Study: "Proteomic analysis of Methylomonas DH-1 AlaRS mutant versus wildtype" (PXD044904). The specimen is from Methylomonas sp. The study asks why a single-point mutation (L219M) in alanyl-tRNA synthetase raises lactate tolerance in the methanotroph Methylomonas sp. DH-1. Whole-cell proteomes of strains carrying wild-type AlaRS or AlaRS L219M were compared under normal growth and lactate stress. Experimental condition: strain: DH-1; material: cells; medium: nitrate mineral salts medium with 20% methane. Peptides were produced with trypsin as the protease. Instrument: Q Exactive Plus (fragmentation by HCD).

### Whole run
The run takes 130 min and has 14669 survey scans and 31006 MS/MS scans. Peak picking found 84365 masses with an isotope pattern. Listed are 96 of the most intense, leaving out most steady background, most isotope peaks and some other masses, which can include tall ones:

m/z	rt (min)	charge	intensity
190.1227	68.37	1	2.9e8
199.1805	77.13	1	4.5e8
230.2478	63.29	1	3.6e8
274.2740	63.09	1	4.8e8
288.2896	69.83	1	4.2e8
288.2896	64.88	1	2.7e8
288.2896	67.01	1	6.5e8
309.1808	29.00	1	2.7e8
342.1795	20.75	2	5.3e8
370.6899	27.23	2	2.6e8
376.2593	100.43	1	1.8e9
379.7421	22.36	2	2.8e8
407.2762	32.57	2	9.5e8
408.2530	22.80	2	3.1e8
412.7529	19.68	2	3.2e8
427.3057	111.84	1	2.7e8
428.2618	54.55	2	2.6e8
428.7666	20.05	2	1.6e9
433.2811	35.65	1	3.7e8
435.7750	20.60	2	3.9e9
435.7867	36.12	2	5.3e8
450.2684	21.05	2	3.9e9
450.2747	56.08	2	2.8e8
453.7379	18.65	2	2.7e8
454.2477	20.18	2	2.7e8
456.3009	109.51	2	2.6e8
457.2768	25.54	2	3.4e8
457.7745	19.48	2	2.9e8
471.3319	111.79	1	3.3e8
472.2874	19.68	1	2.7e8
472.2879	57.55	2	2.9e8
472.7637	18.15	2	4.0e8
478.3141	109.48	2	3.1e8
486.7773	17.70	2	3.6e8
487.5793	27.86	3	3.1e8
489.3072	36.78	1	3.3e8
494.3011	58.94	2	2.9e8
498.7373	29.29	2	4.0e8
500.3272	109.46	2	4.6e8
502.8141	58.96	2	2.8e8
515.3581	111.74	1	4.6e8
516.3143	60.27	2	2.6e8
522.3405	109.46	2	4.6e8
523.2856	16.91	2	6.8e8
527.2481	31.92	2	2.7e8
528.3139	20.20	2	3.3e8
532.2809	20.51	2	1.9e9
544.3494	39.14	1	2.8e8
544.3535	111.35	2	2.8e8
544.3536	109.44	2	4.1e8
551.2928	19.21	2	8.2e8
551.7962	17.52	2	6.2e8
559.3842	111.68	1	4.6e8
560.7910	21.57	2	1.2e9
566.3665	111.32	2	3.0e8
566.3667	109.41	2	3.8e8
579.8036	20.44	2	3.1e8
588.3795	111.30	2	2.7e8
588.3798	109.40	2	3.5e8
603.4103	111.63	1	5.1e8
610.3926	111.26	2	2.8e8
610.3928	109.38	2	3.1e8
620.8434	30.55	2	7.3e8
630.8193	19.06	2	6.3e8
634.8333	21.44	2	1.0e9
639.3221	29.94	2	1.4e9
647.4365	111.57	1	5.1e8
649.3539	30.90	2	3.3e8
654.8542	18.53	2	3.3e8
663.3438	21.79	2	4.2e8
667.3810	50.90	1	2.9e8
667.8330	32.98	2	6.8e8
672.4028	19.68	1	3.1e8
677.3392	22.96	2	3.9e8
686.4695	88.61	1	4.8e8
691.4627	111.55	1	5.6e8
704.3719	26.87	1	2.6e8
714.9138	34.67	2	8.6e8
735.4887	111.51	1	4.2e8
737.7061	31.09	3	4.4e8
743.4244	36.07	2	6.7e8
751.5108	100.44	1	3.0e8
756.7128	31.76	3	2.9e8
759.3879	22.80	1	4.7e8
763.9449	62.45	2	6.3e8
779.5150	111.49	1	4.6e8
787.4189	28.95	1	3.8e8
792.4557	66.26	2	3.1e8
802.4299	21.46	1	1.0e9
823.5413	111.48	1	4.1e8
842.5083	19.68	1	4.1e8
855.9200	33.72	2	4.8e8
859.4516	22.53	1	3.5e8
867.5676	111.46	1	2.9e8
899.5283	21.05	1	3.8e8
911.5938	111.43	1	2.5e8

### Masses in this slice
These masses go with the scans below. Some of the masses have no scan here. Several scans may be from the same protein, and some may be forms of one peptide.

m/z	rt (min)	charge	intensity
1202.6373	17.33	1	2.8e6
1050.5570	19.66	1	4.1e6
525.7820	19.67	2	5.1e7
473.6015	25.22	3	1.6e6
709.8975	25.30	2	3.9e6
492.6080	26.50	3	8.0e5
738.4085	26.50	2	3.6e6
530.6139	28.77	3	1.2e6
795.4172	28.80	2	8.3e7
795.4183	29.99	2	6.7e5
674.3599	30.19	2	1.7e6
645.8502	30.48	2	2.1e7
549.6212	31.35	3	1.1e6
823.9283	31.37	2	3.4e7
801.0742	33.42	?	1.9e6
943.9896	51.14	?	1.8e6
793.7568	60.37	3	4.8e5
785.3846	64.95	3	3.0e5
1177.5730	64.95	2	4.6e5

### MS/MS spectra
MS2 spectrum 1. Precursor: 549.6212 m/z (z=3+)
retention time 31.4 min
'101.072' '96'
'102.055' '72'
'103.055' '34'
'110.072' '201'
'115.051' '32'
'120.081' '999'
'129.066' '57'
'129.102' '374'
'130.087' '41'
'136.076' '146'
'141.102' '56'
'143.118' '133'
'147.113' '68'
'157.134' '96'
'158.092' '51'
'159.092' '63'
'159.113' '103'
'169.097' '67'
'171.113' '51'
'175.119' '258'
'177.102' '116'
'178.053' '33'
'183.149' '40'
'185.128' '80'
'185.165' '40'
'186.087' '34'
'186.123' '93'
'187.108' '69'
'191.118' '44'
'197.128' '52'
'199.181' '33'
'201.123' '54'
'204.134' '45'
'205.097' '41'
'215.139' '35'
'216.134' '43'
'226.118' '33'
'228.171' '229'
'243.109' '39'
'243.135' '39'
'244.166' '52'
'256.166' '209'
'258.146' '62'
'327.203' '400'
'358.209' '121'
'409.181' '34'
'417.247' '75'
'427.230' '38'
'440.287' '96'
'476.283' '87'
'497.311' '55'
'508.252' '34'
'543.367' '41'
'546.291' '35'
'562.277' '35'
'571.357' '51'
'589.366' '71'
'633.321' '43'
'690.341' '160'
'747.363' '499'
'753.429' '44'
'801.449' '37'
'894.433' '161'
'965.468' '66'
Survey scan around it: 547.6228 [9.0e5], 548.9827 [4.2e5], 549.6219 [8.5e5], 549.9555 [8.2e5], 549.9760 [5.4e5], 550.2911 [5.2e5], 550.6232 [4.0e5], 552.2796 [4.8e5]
Plausible peptides: {"(+57.02)-VVAIGGQAFGGSELER": "likely, 70%", "other": "unlikely, 30%"}
Source protein: Large ribosomal subunit protein uL10 (rplJ, A0A177PJ23, Methylomonas koyamae), if the peptide is right
Fragment annotation:
- 101.072: imm(Q)
- 102.055: imm(E)
- 115.051: GG internal
- 120.081: imm(F)
- 129.102: a1
- 143.118: VA-CO internal
- 157.134: AI-CO internal
- 158.092: y1-NH3
- 171.113: VA internal
- 175.119: y1
- 177.102: FG-CO internal
- 185.128: AI internal
- 186.087: GQ internal
- 205.097: FG internal
- 215.139: EL-CO internal
- 228.171: a2
- 243.109: GGQ internal
- 243.135: EL internal
- 256.166: b2
- 327.203: b3
- 417.247: y3
- 440.287: b4
- 497.311: b5
- 546.291: y4
- 633.321: y5
- 690.341: y6
- 747.363: y7
- 753.429: b8
- 894.433: y8
- 965.468: y9

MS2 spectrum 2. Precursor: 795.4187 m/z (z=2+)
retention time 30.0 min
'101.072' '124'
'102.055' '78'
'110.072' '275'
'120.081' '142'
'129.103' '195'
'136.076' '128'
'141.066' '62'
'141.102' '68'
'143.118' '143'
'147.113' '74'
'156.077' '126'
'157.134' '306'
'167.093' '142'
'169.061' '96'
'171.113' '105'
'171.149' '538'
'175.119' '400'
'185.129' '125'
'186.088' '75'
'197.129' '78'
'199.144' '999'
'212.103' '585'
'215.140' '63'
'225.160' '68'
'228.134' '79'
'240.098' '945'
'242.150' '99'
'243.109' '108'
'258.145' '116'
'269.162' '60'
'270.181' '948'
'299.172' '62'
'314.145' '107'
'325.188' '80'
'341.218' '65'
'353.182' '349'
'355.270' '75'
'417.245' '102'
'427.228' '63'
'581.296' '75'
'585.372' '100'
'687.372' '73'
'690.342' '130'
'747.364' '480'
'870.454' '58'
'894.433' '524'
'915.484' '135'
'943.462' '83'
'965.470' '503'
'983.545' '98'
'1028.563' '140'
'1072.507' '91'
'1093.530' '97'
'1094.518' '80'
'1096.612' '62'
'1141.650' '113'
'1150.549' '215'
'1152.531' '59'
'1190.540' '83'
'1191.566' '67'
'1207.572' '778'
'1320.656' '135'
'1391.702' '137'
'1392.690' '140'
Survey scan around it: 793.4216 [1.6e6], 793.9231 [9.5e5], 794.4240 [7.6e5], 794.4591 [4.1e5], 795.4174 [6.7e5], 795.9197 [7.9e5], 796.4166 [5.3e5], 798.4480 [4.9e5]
Plausible peptides: {"VVAIGGQAFGGSELER": "confident, 99%"}
Source protein: Large ribosomal subunit protein uL10 (rplJ, A0A177PJ23, Methylomonas koyamae)
Fragment annotation:
- 101.072: imm(Q)
- 102.055: imm(E)
- 120.081: imm(F)
- 143.118: VA-CO internal
- 157.134: AI-CO internal
- 171.113: VA internal
- 171.149: a2
- 175.119: y1
- 185.129: AI internal
- 186.088: GQ internal
- 199.144: b2
- 228.134: IGG internal
- 242.150: AIG internal
- 243.109: GGQ internal
- 270.181: b3
- 299.172: AIGG internal
- 314.145: GGQA internal
- 341.218: VAIG internal
- 417.245: y3
- 690.342: y6
- 747.364: y7
- 894.433: y8
- 965.470: y9
- 1093.530: y10
- 1150.549: y11
- 1190.540: y12-NH3
- 1207.572: y12
- 1320.656: y13
- 1391.702: y14

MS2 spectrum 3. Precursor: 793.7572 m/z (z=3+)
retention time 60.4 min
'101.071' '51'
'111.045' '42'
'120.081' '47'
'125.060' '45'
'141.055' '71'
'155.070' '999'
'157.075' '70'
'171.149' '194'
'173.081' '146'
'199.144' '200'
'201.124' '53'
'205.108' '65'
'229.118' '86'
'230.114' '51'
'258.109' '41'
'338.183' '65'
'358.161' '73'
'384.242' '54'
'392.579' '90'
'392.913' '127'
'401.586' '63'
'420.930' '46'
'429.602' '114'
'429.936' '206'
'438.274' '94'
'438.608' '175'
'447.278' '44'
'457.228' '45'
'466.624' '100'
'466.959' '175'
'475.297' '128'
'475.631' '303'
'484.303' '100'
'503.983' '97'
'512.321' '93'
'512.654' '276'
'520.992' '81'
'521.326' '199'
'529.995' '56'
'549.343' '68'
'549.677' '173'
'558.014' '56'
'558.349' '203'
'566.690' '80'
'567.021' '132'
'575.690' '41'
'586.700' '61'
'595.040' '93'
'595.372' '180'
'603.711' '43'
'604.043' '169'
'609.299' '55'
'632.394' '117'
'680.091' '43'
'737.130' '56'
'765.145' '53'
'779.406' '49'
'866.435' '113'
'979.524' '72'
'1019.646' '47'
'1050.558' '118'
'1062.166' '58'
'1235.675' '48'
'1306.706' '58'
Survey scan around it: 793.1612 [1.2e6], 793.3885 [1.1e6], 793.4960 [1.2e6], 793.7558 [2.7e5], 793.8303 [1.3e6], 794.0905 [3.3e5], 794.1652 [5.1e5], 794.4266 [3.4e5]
Plausible peptides: {"VVVEEVAEFAAK(+57.02)ALSAVAAEYR": "possible, 40%", "other": "possible, 60%"}
Source protein: Large ribosomal subunit protein uL10 (rplJ, A0A177PJ23, Methylomonas koyamae), if the peptide is right
Fragment annotation:
- 120.081: imm(F)
- 171.149: a2
- 199.144: b2
- 338.183: y2
- 609.299: y5
- 779.406: y7
- 866.435: y8
- 979.524: y9
- 1050.558: y10
- 1235.675: y11
- 1306.706: y12

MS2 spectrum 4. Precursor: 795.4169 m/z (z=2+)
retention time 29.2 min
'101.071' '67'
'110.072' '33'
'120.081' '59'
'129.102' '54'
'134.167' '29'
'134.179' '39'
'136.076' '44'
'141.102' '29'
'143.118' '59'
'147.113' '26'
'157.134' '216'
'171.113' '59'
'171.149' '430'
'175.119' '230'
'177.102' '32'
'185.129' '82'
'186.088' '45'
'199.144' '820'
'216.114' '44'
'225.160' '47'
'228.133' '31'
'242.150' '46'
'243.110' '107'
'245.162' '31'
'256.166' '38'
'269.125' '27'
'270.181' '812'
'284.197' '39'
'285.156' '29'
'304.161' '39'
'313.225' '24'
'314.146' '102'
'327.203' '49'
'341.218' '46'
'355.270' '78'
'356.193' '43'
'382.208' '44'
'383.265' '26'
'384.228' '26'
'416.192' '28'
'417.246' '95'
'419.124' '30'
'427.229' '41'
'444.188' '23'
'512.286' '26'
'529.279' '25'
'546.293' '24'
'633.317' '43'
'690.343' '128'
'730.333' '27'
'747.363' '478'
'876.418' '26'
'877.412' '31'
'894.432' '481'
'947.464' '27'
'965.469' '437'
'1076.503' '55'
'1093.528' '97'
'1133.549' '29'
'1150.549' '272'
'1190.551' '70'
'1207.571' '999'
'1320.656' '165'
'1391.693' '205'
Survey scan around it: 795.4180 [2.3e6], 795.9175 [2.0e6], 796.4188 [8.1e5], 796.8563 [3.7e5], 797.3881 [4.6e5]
Same precursor as scan 2. Shared peaks include scan 2's y7, y8, y9, y10, y11, y12, y13 and y14.
Plausible peptides: {"VVAIGGQAFGGSELER": "confident, 99%"}
Source protein: Large ribosomal subunit protein uL10 (rplJ, A0A177PJ23, Methylomonas koyamae)
Fragment annotation:
- 101.071: imm(Q)
- 120.081: imm(F)
- 143.118: VA-CO internal
- 157.134: AI-CO internal
- 171.113: VA internal
- 171.149: a2
- 175.119: y1
- 185.129: AI internal
- 186.088: GQ internal
- 199.144: b2
- 228.133: IGG internal
- 242.150: AIG internal
- 243.110: GGQ internal
- 270.181: b3
- 284.197: VAI internal
- 304.161: y2
- 314.146: GGQA internal
- 341.218: VAIG internal
- 355.270: a4
- 356.193: IGGQ internal
- 383.265: b4
- 417.246: y3
- 546.293: y4
- 633.317: y5
- 690.343: y6
- 730.333: y7-NH3
- 747.363: y7
- 876.418: y8-H2O
- 877.412: y8-NH3
- 894.432: y8
- 947.464: y9-H2O
- 965.469: y9
- 1076.503: y10-NH3
- 1093.528: y10
- 1150.549: y11
- 1190.551: y12-NH3
- 1207.571: y12
- 1320.656: y13
- 1391.693: y14

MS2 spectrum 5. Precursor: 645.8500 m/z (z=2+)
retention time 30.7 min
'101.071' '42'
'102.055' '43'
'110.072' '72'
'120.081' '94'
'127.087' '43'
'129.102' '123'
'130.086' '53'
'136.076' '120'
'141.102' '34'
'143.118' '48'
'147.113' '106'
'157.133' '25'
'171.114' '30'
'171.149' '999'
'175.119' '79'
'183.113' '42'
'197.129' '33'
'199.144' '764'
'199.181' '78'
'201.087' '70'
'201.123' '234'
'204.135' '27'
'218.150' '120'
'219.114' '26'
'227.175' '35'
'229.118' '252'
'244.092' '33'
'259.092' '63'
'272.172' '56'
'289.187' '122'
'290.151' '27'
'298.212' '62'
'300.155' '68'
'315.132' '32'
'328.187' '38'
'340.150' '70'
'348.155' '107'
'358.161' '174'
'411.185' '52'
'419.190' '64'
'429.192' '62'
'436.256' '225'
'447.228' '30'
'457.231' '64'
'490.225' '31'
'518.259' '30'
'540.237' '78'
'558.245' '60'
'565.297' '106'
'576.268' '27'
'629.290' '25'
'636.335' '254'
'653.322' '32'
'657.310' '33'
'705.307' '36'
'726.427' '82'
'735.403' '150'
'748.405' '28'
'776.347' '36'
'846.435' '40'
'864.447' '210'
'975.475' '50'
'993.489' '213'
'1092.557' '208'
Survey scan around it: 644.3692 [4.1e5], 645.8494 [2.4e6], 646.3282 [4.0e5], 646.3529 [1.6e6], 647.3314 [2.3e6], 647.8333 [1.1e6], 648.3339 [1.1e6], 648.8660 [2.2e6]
Plausible peptides: {"VVVEEVAEFAAK": "confident, 99%"}
Source protein: Large ribosomal subunit protein uL10 (rplJ, A0A177PJ23, Methylomonas koyamae)
Fragment annotation:
- 102.055: imm(E)
- 120.081: imm(F)
- 129.102: y1-H2O
- 130.086: y1-NH3
- 143.118: VA-CO internal
- 147.113: y1
- 171.114: VA internal
- 171.149: a2
- 199.144: b2
- 201.087: AE internal
- 201.123: y2-NH3
- 218.150: y2
- 219.114: FA internal
- 229.118: VE internal
- 259.092: EE internal
- 289.187: y3
- 290.151: FAA internal
- 298.212: b3
- 300.155: EVA internal
- 328.187: VVE internal
- 340.150: VEE-H2O internal
- 348.155: AEF internal
- 358.161: VEE internal
- 419.190: AEFA internal
- 436.256: y4
- 457.231: VVEE internal
- 565.297: y5
- 636.335: y6
- 735.403: y7
- 846.435: y8-H2O
- 864.447: y8
- 975.475: y9-H2O
- 993.489: y9
- 1092.557: y10

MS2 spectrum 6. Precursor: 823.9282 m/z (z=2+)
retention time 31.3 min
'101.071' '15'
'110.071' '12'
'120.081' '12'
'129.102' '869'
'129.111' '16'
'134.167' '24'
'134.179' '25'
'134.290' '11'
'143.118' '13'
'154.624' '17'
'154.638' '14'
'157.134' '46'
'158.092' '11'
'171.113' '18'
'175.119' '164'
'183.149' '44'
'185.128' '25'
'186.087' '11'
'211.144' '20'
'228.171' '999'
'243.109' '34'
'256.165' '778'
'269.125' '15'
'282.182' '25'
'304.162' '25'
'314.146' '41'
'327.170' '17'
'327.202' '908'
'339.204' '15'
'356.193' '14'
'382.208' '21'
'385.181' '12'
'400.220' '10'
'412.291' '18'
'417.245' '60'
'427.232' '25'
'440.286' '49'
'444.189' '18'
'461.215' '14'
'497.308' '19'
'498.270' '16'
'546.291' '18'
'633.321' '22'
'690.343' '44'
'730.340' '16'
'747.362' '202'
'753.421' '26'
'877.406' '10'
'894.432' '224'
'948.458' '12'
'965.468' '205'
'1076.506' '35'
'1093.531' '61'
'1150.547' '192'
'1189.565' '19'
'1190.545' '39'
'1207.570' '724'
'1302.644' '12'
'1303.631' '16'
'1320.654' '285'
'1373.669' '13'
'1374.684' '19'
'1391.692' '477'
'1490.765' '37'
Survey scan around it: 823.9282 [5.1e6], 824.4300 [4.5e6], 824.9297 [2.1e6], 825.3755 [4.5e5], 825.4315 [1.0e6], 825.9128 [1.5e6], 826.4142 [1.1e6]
Against scan 2, this peptide measures about 57.02 Da heavier. The peaks in common include that scan's y7, y8, y9, y10, y11, y12, y13 and y14. Moved by the same mass: that scan's b2 to 256.165, b3 to 327.202.
Plausible peptides: {"(+57.02)-VVAIGGQAFGGSELER": "probable, 85%", "other": "unlikely, 15%"}
Source protein: Large ribosomal subunit protein uL10 (rplJ, A0A177PJ23, Methylomonas koyamae)
Fragment annotation:
- 101.071: imm(Q)
- 120.081: imm(F)
- 129.102: a1
- 143.118: VA-CO internal
- 157.134: AI-CO internal
- 158.092: y1-NH3
- 171.113: VA internal
- 175.119: y1
- 185.128: AI internal
- 186.087: GQ internal
- 228.171: a2
- 243.109: GGQ internal
- 256.165: b2
- 304.162: y2
- 314.146: GGQA internal
- 327.202: b3
- 356.193: IGGQ internal
- 400.220: y3-NH3
- 412.291: a4
- 417.245: y3
- 440.286: b4
- 497.308: b5
- 546.291: y4
- 633.321: y5
- 690.343: y6
- 730.340: y7-NH3
- 747.362: y7
- 753.421: b8
- 877.406: y8-NH3
- 894.432: y8
- 965.468: y9
- 1076.506: y10-NH3
- 1093.531: y10
- 1150.547: y11
- 1189.565: y12-H2O
- 1190.545: y12-NH3
- 1207.570: y12
- 1302.644: y13-H2O
- 1303.631: y13-NH3
- 1320.654: y13
- 1373.669: y14-H2O
- 1374.684: y14-H2O M+1
- 1391.692: y14
- 1490.765: y15

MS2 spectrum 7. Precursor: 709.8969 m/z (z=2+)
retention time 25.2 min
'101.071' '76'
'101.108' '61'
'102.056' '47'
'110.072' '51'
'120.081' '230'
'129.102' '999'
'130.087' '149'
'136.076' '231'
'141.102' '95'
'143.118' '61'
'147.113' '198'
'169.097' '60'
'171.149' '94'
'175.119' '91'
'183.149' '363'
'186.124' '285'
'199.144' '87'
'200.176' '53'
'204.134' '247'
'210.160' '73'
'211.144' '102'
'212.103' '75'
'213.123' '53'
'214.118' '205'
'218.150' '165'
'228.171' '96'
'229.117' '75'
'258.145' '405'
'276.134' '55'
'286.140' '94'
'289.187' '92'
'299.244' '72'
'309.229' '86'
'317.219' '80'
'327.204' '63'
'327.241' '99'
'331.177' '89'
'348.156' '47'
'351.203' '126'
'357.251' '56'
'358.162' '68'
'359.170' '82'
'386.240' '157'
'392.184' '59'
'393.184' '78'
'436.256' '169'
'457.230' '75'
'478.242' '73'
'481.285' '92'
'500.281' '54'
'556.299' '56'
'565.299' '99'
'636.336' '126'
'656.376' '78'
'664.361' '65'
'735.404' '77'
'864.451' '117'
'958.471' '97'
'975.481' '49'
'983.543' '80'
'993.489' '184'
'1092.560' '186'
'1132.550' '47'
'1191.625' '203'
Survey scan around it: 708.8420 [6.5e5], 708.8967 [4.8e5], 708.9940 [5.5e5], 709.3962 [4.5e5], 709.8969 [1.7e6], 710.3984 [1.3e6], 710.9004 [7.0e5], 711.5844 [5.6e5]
Relative to scan 5, this peptide measures about 128.09 Da heavier. Recurring here: scan 5's y3, y4, y5, y6, y7, y8, y9 and y10. Shifted by that mass: that scan's b2 to 327.241 (b3 here).
Plausible peptides: {"KVVVEEVAEFAAK": "confident, 99%"}
Source protein: Large ribosomal subunit protein uL10 (rplJ, A0A177PJ23, Methylomonas koyamae)
Fragment annotation:
- 101.108: a1
- 102.056: imm(E)
- 120.081: imm(F)
- 129.102: y1-H2O
- 130.087: y1-NH3
- 147.113: y1
- 200.176: a2
- 210.160: b2-H2O
- 211.144: b2-NH3
- 218.150: y2
- 228.171: b2
- 289.187: y3
- 299.244: a3
- 309.229: b3-H2O
- 327.241: b3
- 348.156: AEF internal
- 358.162: VEE internal
- 436.256: y4
- 457.230: VVEE internal
- 565.299: y5
- 636.336: y6
- 735.404: y7
- 864.451: y8
- 975.481: y9-H2O
- 983.543: b9
- 993.489: y9
- 1092.560: y10
- 1191.625: y11

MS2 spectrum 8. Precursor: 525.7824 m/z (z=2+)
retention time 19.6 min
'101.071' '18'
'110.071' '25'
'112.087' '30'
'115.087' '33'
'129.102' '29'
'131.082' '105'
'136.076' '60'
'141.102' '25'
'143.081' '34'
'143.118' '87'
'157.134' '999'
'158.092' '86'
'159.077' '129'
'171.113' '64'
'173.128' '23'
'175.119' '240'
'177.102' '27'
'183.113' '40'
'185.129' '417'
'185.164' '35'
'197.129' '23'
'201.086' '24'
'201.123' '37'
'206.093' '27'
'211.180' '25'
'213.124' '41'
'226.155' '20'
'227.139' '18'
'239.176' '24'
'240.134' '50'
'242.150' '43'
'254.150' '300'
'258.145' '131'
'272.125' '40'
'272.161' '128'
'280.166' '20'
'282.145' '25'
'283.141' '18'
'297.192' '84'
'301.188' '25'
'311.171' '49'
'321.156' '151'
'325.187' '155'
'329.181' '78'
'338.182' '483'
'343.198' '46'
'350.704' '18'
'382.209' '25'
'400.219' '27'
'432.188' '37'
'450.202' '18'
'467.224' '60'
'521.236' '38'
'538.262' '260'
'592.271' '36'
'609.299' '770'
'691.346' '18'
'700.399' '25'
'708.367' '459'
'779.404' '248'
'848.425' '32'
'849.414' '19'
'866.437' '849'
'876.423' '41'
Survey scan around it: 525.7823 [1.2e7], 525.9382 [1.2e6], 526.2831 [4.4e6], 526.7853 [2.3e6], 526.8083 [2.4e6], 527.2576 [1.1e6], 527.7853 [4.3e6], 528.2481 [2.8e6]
Plausible peptides: {"ALSAVAAEYR": "confident, 99%"}
Source protein: Large ribosomal subunit protein uL10 (rplJ, A0A177PJ23, Methylomonas koyamae)
Fragment annotation:
- 112.087: imm(R-NH3)
- 115.087: AA-CO internal
- 131.082: SA-CO internal
- 136.076: imm(Y)
- 143.081: AA internal
- 143.118: AV-CO internal
- 157.134: a2
- 158.092: y1-NH3
- 159.077: SA internal
- 171.113: AV internal
- 173.128: LS-CO internal
- 175.119: y1
- 183.113: LS-H2O internal
- 185.129: b2
- 201.086: AE internal
- 201.123: LS internal
- 240.134: SAV-H2O internal
- 242.150: AVA internal
- 254.150: b3-H2O
- 258.145: SAV internal
- 272.125: AAE internal
- 272.161: b3
- 321.156: y2-NH3
- 325.187: b4-H2O
- 329.181: SAVA internal
- 338.182: y2
- 343.198: b4
- 450.202: y3-NH3
- 467.224: y3
- 521.236: y4-NH3
- 538.262: y4
- 592.271: y5-NH3
- 609.299: y5
- 691.346: y6-NH3
- 708.367: y6
- 779.404: y7
- 848.425: y8-H2O
- 849.414: y8-NH3
- 866.437: y8

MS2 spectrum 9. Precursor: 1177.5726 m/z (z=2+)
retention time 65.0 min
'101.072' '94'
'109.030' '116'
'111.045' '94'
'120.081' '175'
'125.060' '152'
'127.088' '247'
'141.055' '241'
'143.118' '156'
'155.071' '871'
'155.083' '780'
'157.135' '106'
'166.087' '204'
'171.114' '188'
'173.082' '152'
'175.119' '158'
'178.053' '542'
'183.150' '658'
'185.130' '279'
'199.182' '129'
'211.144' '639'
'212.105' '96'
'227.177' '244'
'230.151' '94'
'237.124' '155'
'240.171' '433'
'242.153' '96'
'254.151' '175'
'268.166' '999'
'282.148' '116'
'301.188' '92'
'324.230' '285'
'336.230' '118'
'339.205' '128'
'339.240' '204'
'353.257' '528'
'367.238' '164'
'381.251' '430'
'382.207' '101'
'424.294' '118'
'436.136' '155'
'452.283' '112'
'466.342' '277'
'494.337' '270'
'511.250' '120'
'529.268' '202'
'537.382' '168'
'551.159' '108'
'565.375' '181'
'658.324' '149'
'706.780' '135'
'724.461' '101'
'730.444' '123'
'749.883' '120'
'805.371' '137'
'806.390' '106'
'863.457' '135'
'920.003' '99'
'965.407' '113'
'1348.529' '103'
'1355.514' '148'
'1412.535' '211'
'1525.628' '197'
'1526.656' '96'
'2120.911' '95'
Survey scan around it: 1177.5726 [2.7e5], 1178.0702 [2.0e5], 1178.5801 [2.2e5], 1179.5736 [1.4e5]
Plausible peptides: {"AVAGTEFEC(+57.02)M(+15.99)QDGLVGPLILAF": "confident, 99%"}
Source protein: Large ribosomal subunit protein uL10 (rplJ, A0A177PJ23, Methylomonas koyamae)
Fragment annotation:
- 101.072: imm(Q)
- 120.081: imm(F)
- 143.118: a2
- 166.087: y1
- 171.114: b2
- 237.124: y2
- 242.153: b3
- 382.207: b5-H2O
- 511.250: b6-H2O
- 529.268: b6
- 658.324: b7-H2O
- 730.444: y7
- 805.371: b8
- 965.407: b9
- 1355.514: b12
- 1412.535: b13
- 1525.628: b14

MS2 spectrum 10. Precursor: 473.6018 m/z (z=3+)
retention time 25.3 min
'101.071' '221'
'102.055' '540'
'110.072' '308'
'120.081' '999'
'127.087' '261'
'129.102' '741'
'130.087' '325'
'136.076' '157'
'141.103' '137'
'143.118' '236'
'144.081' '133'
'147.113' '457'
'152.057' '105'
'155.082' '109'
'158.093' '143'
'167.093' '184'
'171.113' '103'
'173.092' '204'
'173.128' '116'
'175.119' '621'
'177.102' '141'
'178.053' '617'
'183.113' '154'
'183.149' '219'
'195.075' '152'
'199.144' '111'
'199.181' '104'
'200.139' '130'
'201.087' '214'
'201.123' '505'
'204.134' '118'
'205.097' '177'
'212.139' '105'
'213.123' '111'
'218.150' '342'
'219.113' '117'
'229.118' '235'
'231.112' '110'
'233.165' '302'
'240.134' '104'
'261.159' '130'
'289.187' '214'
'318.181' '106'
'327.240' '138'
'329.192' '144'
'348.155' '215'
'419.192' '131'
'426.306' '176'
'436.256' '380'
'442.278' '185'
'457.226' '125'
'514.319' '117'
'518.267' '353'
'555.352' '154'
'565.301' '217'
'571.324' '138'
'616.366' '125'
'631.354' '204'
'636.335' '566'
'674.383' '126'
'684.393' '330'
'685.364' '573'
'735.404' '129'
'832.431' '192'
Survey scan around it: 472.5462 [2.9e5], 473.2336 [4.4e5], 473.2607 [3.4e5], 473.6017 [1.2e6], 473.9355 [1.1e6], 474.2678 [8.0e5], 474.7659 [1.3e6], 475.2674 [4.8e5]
Same neutral mass as scan 7, in a different charge state and at about the same time. Recurring here: scan 7's b3, y1, y2, y3, y4, y5, y6 and y7.
Plausible peptides: {"KVVVEEVAEFAAK": "confident, 99%"}
Source protein: Large ribosomal subunit protein uL10 (rplJ, A0A177PJ23, Methylomonas koyamae)
Fragment annotation:
- 102.055: imm(E)
- 120.081: imm(F)
- 129.102: y1-H2O
- 130.087: y1-NH3
- 147.113: y1
- 200.139: y2-H2O
- 201.123: y2-NH3
- 218.150: y2
- 289.187: y3
- 327.240: b3
- 348.155: AEF internal
- 419.192: AEFA internal
- 426.306: b4
- 436.256: y4
- 457.226: VVEE internal
- 555.352: b5
- 565.301: y5
- 636.335: y6
- 684.393: b6
- 735.404: y7

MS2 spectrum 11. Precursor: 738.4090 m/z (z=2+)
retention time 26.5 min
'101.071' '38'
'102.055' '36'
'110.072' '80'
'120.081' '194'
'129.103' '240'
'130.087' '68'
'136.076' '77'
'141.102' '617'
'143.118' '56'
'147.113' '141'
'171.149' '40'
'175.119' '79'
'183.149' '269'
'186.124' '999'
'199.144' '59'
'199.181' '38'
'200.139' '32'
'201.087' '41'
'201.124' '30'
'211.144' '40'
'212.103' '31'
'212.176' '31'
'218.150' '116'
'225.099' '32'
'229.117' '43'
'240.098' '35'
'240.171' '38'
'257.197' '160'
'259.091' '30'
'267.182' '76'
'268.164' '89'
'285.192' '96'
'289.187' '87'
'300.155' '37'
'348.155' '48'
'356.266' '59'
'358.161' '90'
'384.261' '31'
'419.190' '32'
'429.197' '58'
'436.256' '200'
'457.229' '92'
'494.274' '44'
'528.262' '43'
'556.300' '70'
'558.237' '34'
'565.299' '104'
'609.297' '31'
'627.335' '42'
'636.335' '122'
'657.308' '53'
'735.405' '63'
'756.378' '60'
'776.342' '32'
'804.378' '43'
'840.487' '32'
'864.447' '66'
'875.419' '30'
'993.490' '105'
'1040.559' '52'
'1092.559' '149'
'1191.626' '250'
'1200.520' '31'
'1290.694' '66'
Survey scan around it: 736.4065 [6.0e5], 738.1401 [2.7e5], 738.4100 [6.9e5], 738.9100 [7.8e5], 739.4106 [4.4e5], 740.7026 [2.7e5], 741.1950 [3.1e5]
Relative to scan 10, this peptide measures about 57.02 Da heavier. Recurring here: that scan's y1, y2, y3, y4, y5, y6 and y7. Moved by the same mass: scan 10's b3 to 384.261.
Plausible peptides: {"(+57.02)-KVVVEEVAEFAAK": "probable, 85%", "other": "unlikely, 15%"}
Source protein: Large ribosomal subunit protein uL10 (rplJ, A0A177PJ23, Methylomonas koyamae)
Fragment annotation:
- 102.055: imm(E)
- 120.081: imm(F)
- 129.103: y1-H2O
- 130.087: y1-NH3
- 147.113: y1
- 171.149: VV-CO internal
- 186.124: b1
- 199.144: VV internal
- 200.139: y2-H2O
- 201.087: AE internal
- 201.124: y2-NH3
- 218.150: y2
- 229.117: VE internal
- 257.197: a2
- 259.091: EE internal
- 267.182: b2-H2O
- 268.164: b2-NH3
- 285.192: b2
- 289.187: y3
- 300.155: EVA internal
- 348.155: AEF internal
- 356.266: a3
- 358.161: VEE internal
- 384.261: b3
- 419.190: AEFA internal
- 429.197: EEVA internal
- 436.256: y4
- 457.229: VVEE internal
- 565.299: y5
- 636.335: y6
- 735.405: y7
- 840.487: b7
- 864.447: y8
- 993.490: y9
- 1040.559: b9
- 1092.559: y10
- 1191.626: y11
- 1290.694: y12

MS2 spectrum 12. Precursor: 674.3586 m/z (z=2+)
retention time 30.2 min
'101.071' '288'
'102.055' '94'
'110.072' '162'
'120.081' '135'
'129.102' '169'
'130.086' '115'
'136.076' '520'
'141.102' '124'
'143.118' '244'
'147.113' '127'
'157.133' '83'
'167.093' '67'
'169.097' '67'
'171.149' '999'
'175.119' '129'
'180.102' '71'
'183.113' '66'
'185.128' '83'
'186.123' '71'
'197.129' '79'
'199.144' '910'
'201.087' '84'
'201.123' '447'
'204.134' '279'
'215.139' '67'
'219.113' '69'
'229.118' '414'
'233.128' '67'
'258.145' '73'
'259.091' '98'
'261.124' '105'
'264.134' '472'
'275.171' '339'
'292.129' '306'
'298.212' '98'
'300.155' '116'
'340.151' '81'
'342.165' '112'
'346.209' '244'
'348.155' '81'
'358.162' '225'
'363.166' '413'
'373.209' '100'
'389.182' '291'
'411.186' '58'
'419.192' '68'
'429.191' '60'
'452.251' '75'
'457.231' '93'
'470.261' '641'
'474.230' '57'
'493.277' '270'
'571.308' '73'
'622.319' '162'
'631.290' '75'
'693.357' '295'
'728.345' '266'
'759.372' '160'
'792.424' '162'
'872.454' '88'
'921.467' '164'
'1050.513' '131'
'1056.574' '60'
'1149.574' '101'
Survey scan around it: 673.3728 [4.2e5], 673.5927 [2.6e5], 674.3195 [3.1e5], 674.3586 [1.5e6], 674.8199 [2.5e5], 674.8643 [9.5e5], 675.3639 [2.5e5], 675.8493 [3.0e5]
Plausible peptides: unknown

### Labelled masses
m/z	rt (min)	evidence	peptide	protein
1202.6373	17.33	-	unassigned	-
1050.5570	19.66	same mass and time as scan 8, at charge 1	ALSAVAAEYR	rplJ
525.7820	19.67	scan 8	ALSAVAAEYR	rplJ
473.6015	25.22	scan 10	KVVVEEVAEFAAK	rplJ
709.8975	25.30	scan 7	KVVVEEVAEFAAK	rplJ
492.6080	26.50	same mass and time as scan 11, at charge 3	(+57.02)-KVVVEEVAEFAAK	rplJ
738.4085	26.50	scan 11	(+57.02)-KVVVEEVAEFAAK	rplJ
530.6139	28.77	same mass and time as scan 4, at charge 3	VVAIGGQAFGGSELER	rplJ
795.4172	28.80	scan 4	VVAIGGQAFGGSELER	rplJ
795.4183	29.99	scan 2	VVAIGGQAFGGSELER	rplJ
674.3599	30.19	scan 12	unassigned	-
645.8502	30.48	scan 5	VVVEEVAEFAAK	rplJ
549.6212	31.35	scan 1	(+57.02)-VVAIGGQAFGGSELER (uncertain)	rplJ, if the peptide is right
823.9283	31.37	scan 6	(+57.02)-VVAIGGQAFGGSELER	rplJ
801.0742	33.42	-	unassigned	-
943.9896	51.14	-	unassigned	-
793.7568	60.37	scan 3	VVVEEVAEFAAK(+57.02)ALSAVAAEYR (only a guess)	rplJ, if the peptide is right
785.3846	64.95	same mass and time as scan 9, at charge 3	AVAGTEFEC(+57.02)M(+15.99)QDGLVGPLILAF	rplJ
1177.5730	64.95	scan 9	AVAGTEFEC(+57.02)M(+15.99)QDGLVGPLILAF	rplJ

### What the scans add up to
- Scans 2, 4, 5, 6, 7, 8, 9, 10 and 11: 5 peptides of Large ribosomal subunit protein uL10 (rplJ, A0A177PJ23, Methylomonas koyamae). These scans cover residues 9-31, 63-84 and 110-125 of its 164 residues. Scans 1 and 3 may belong here too.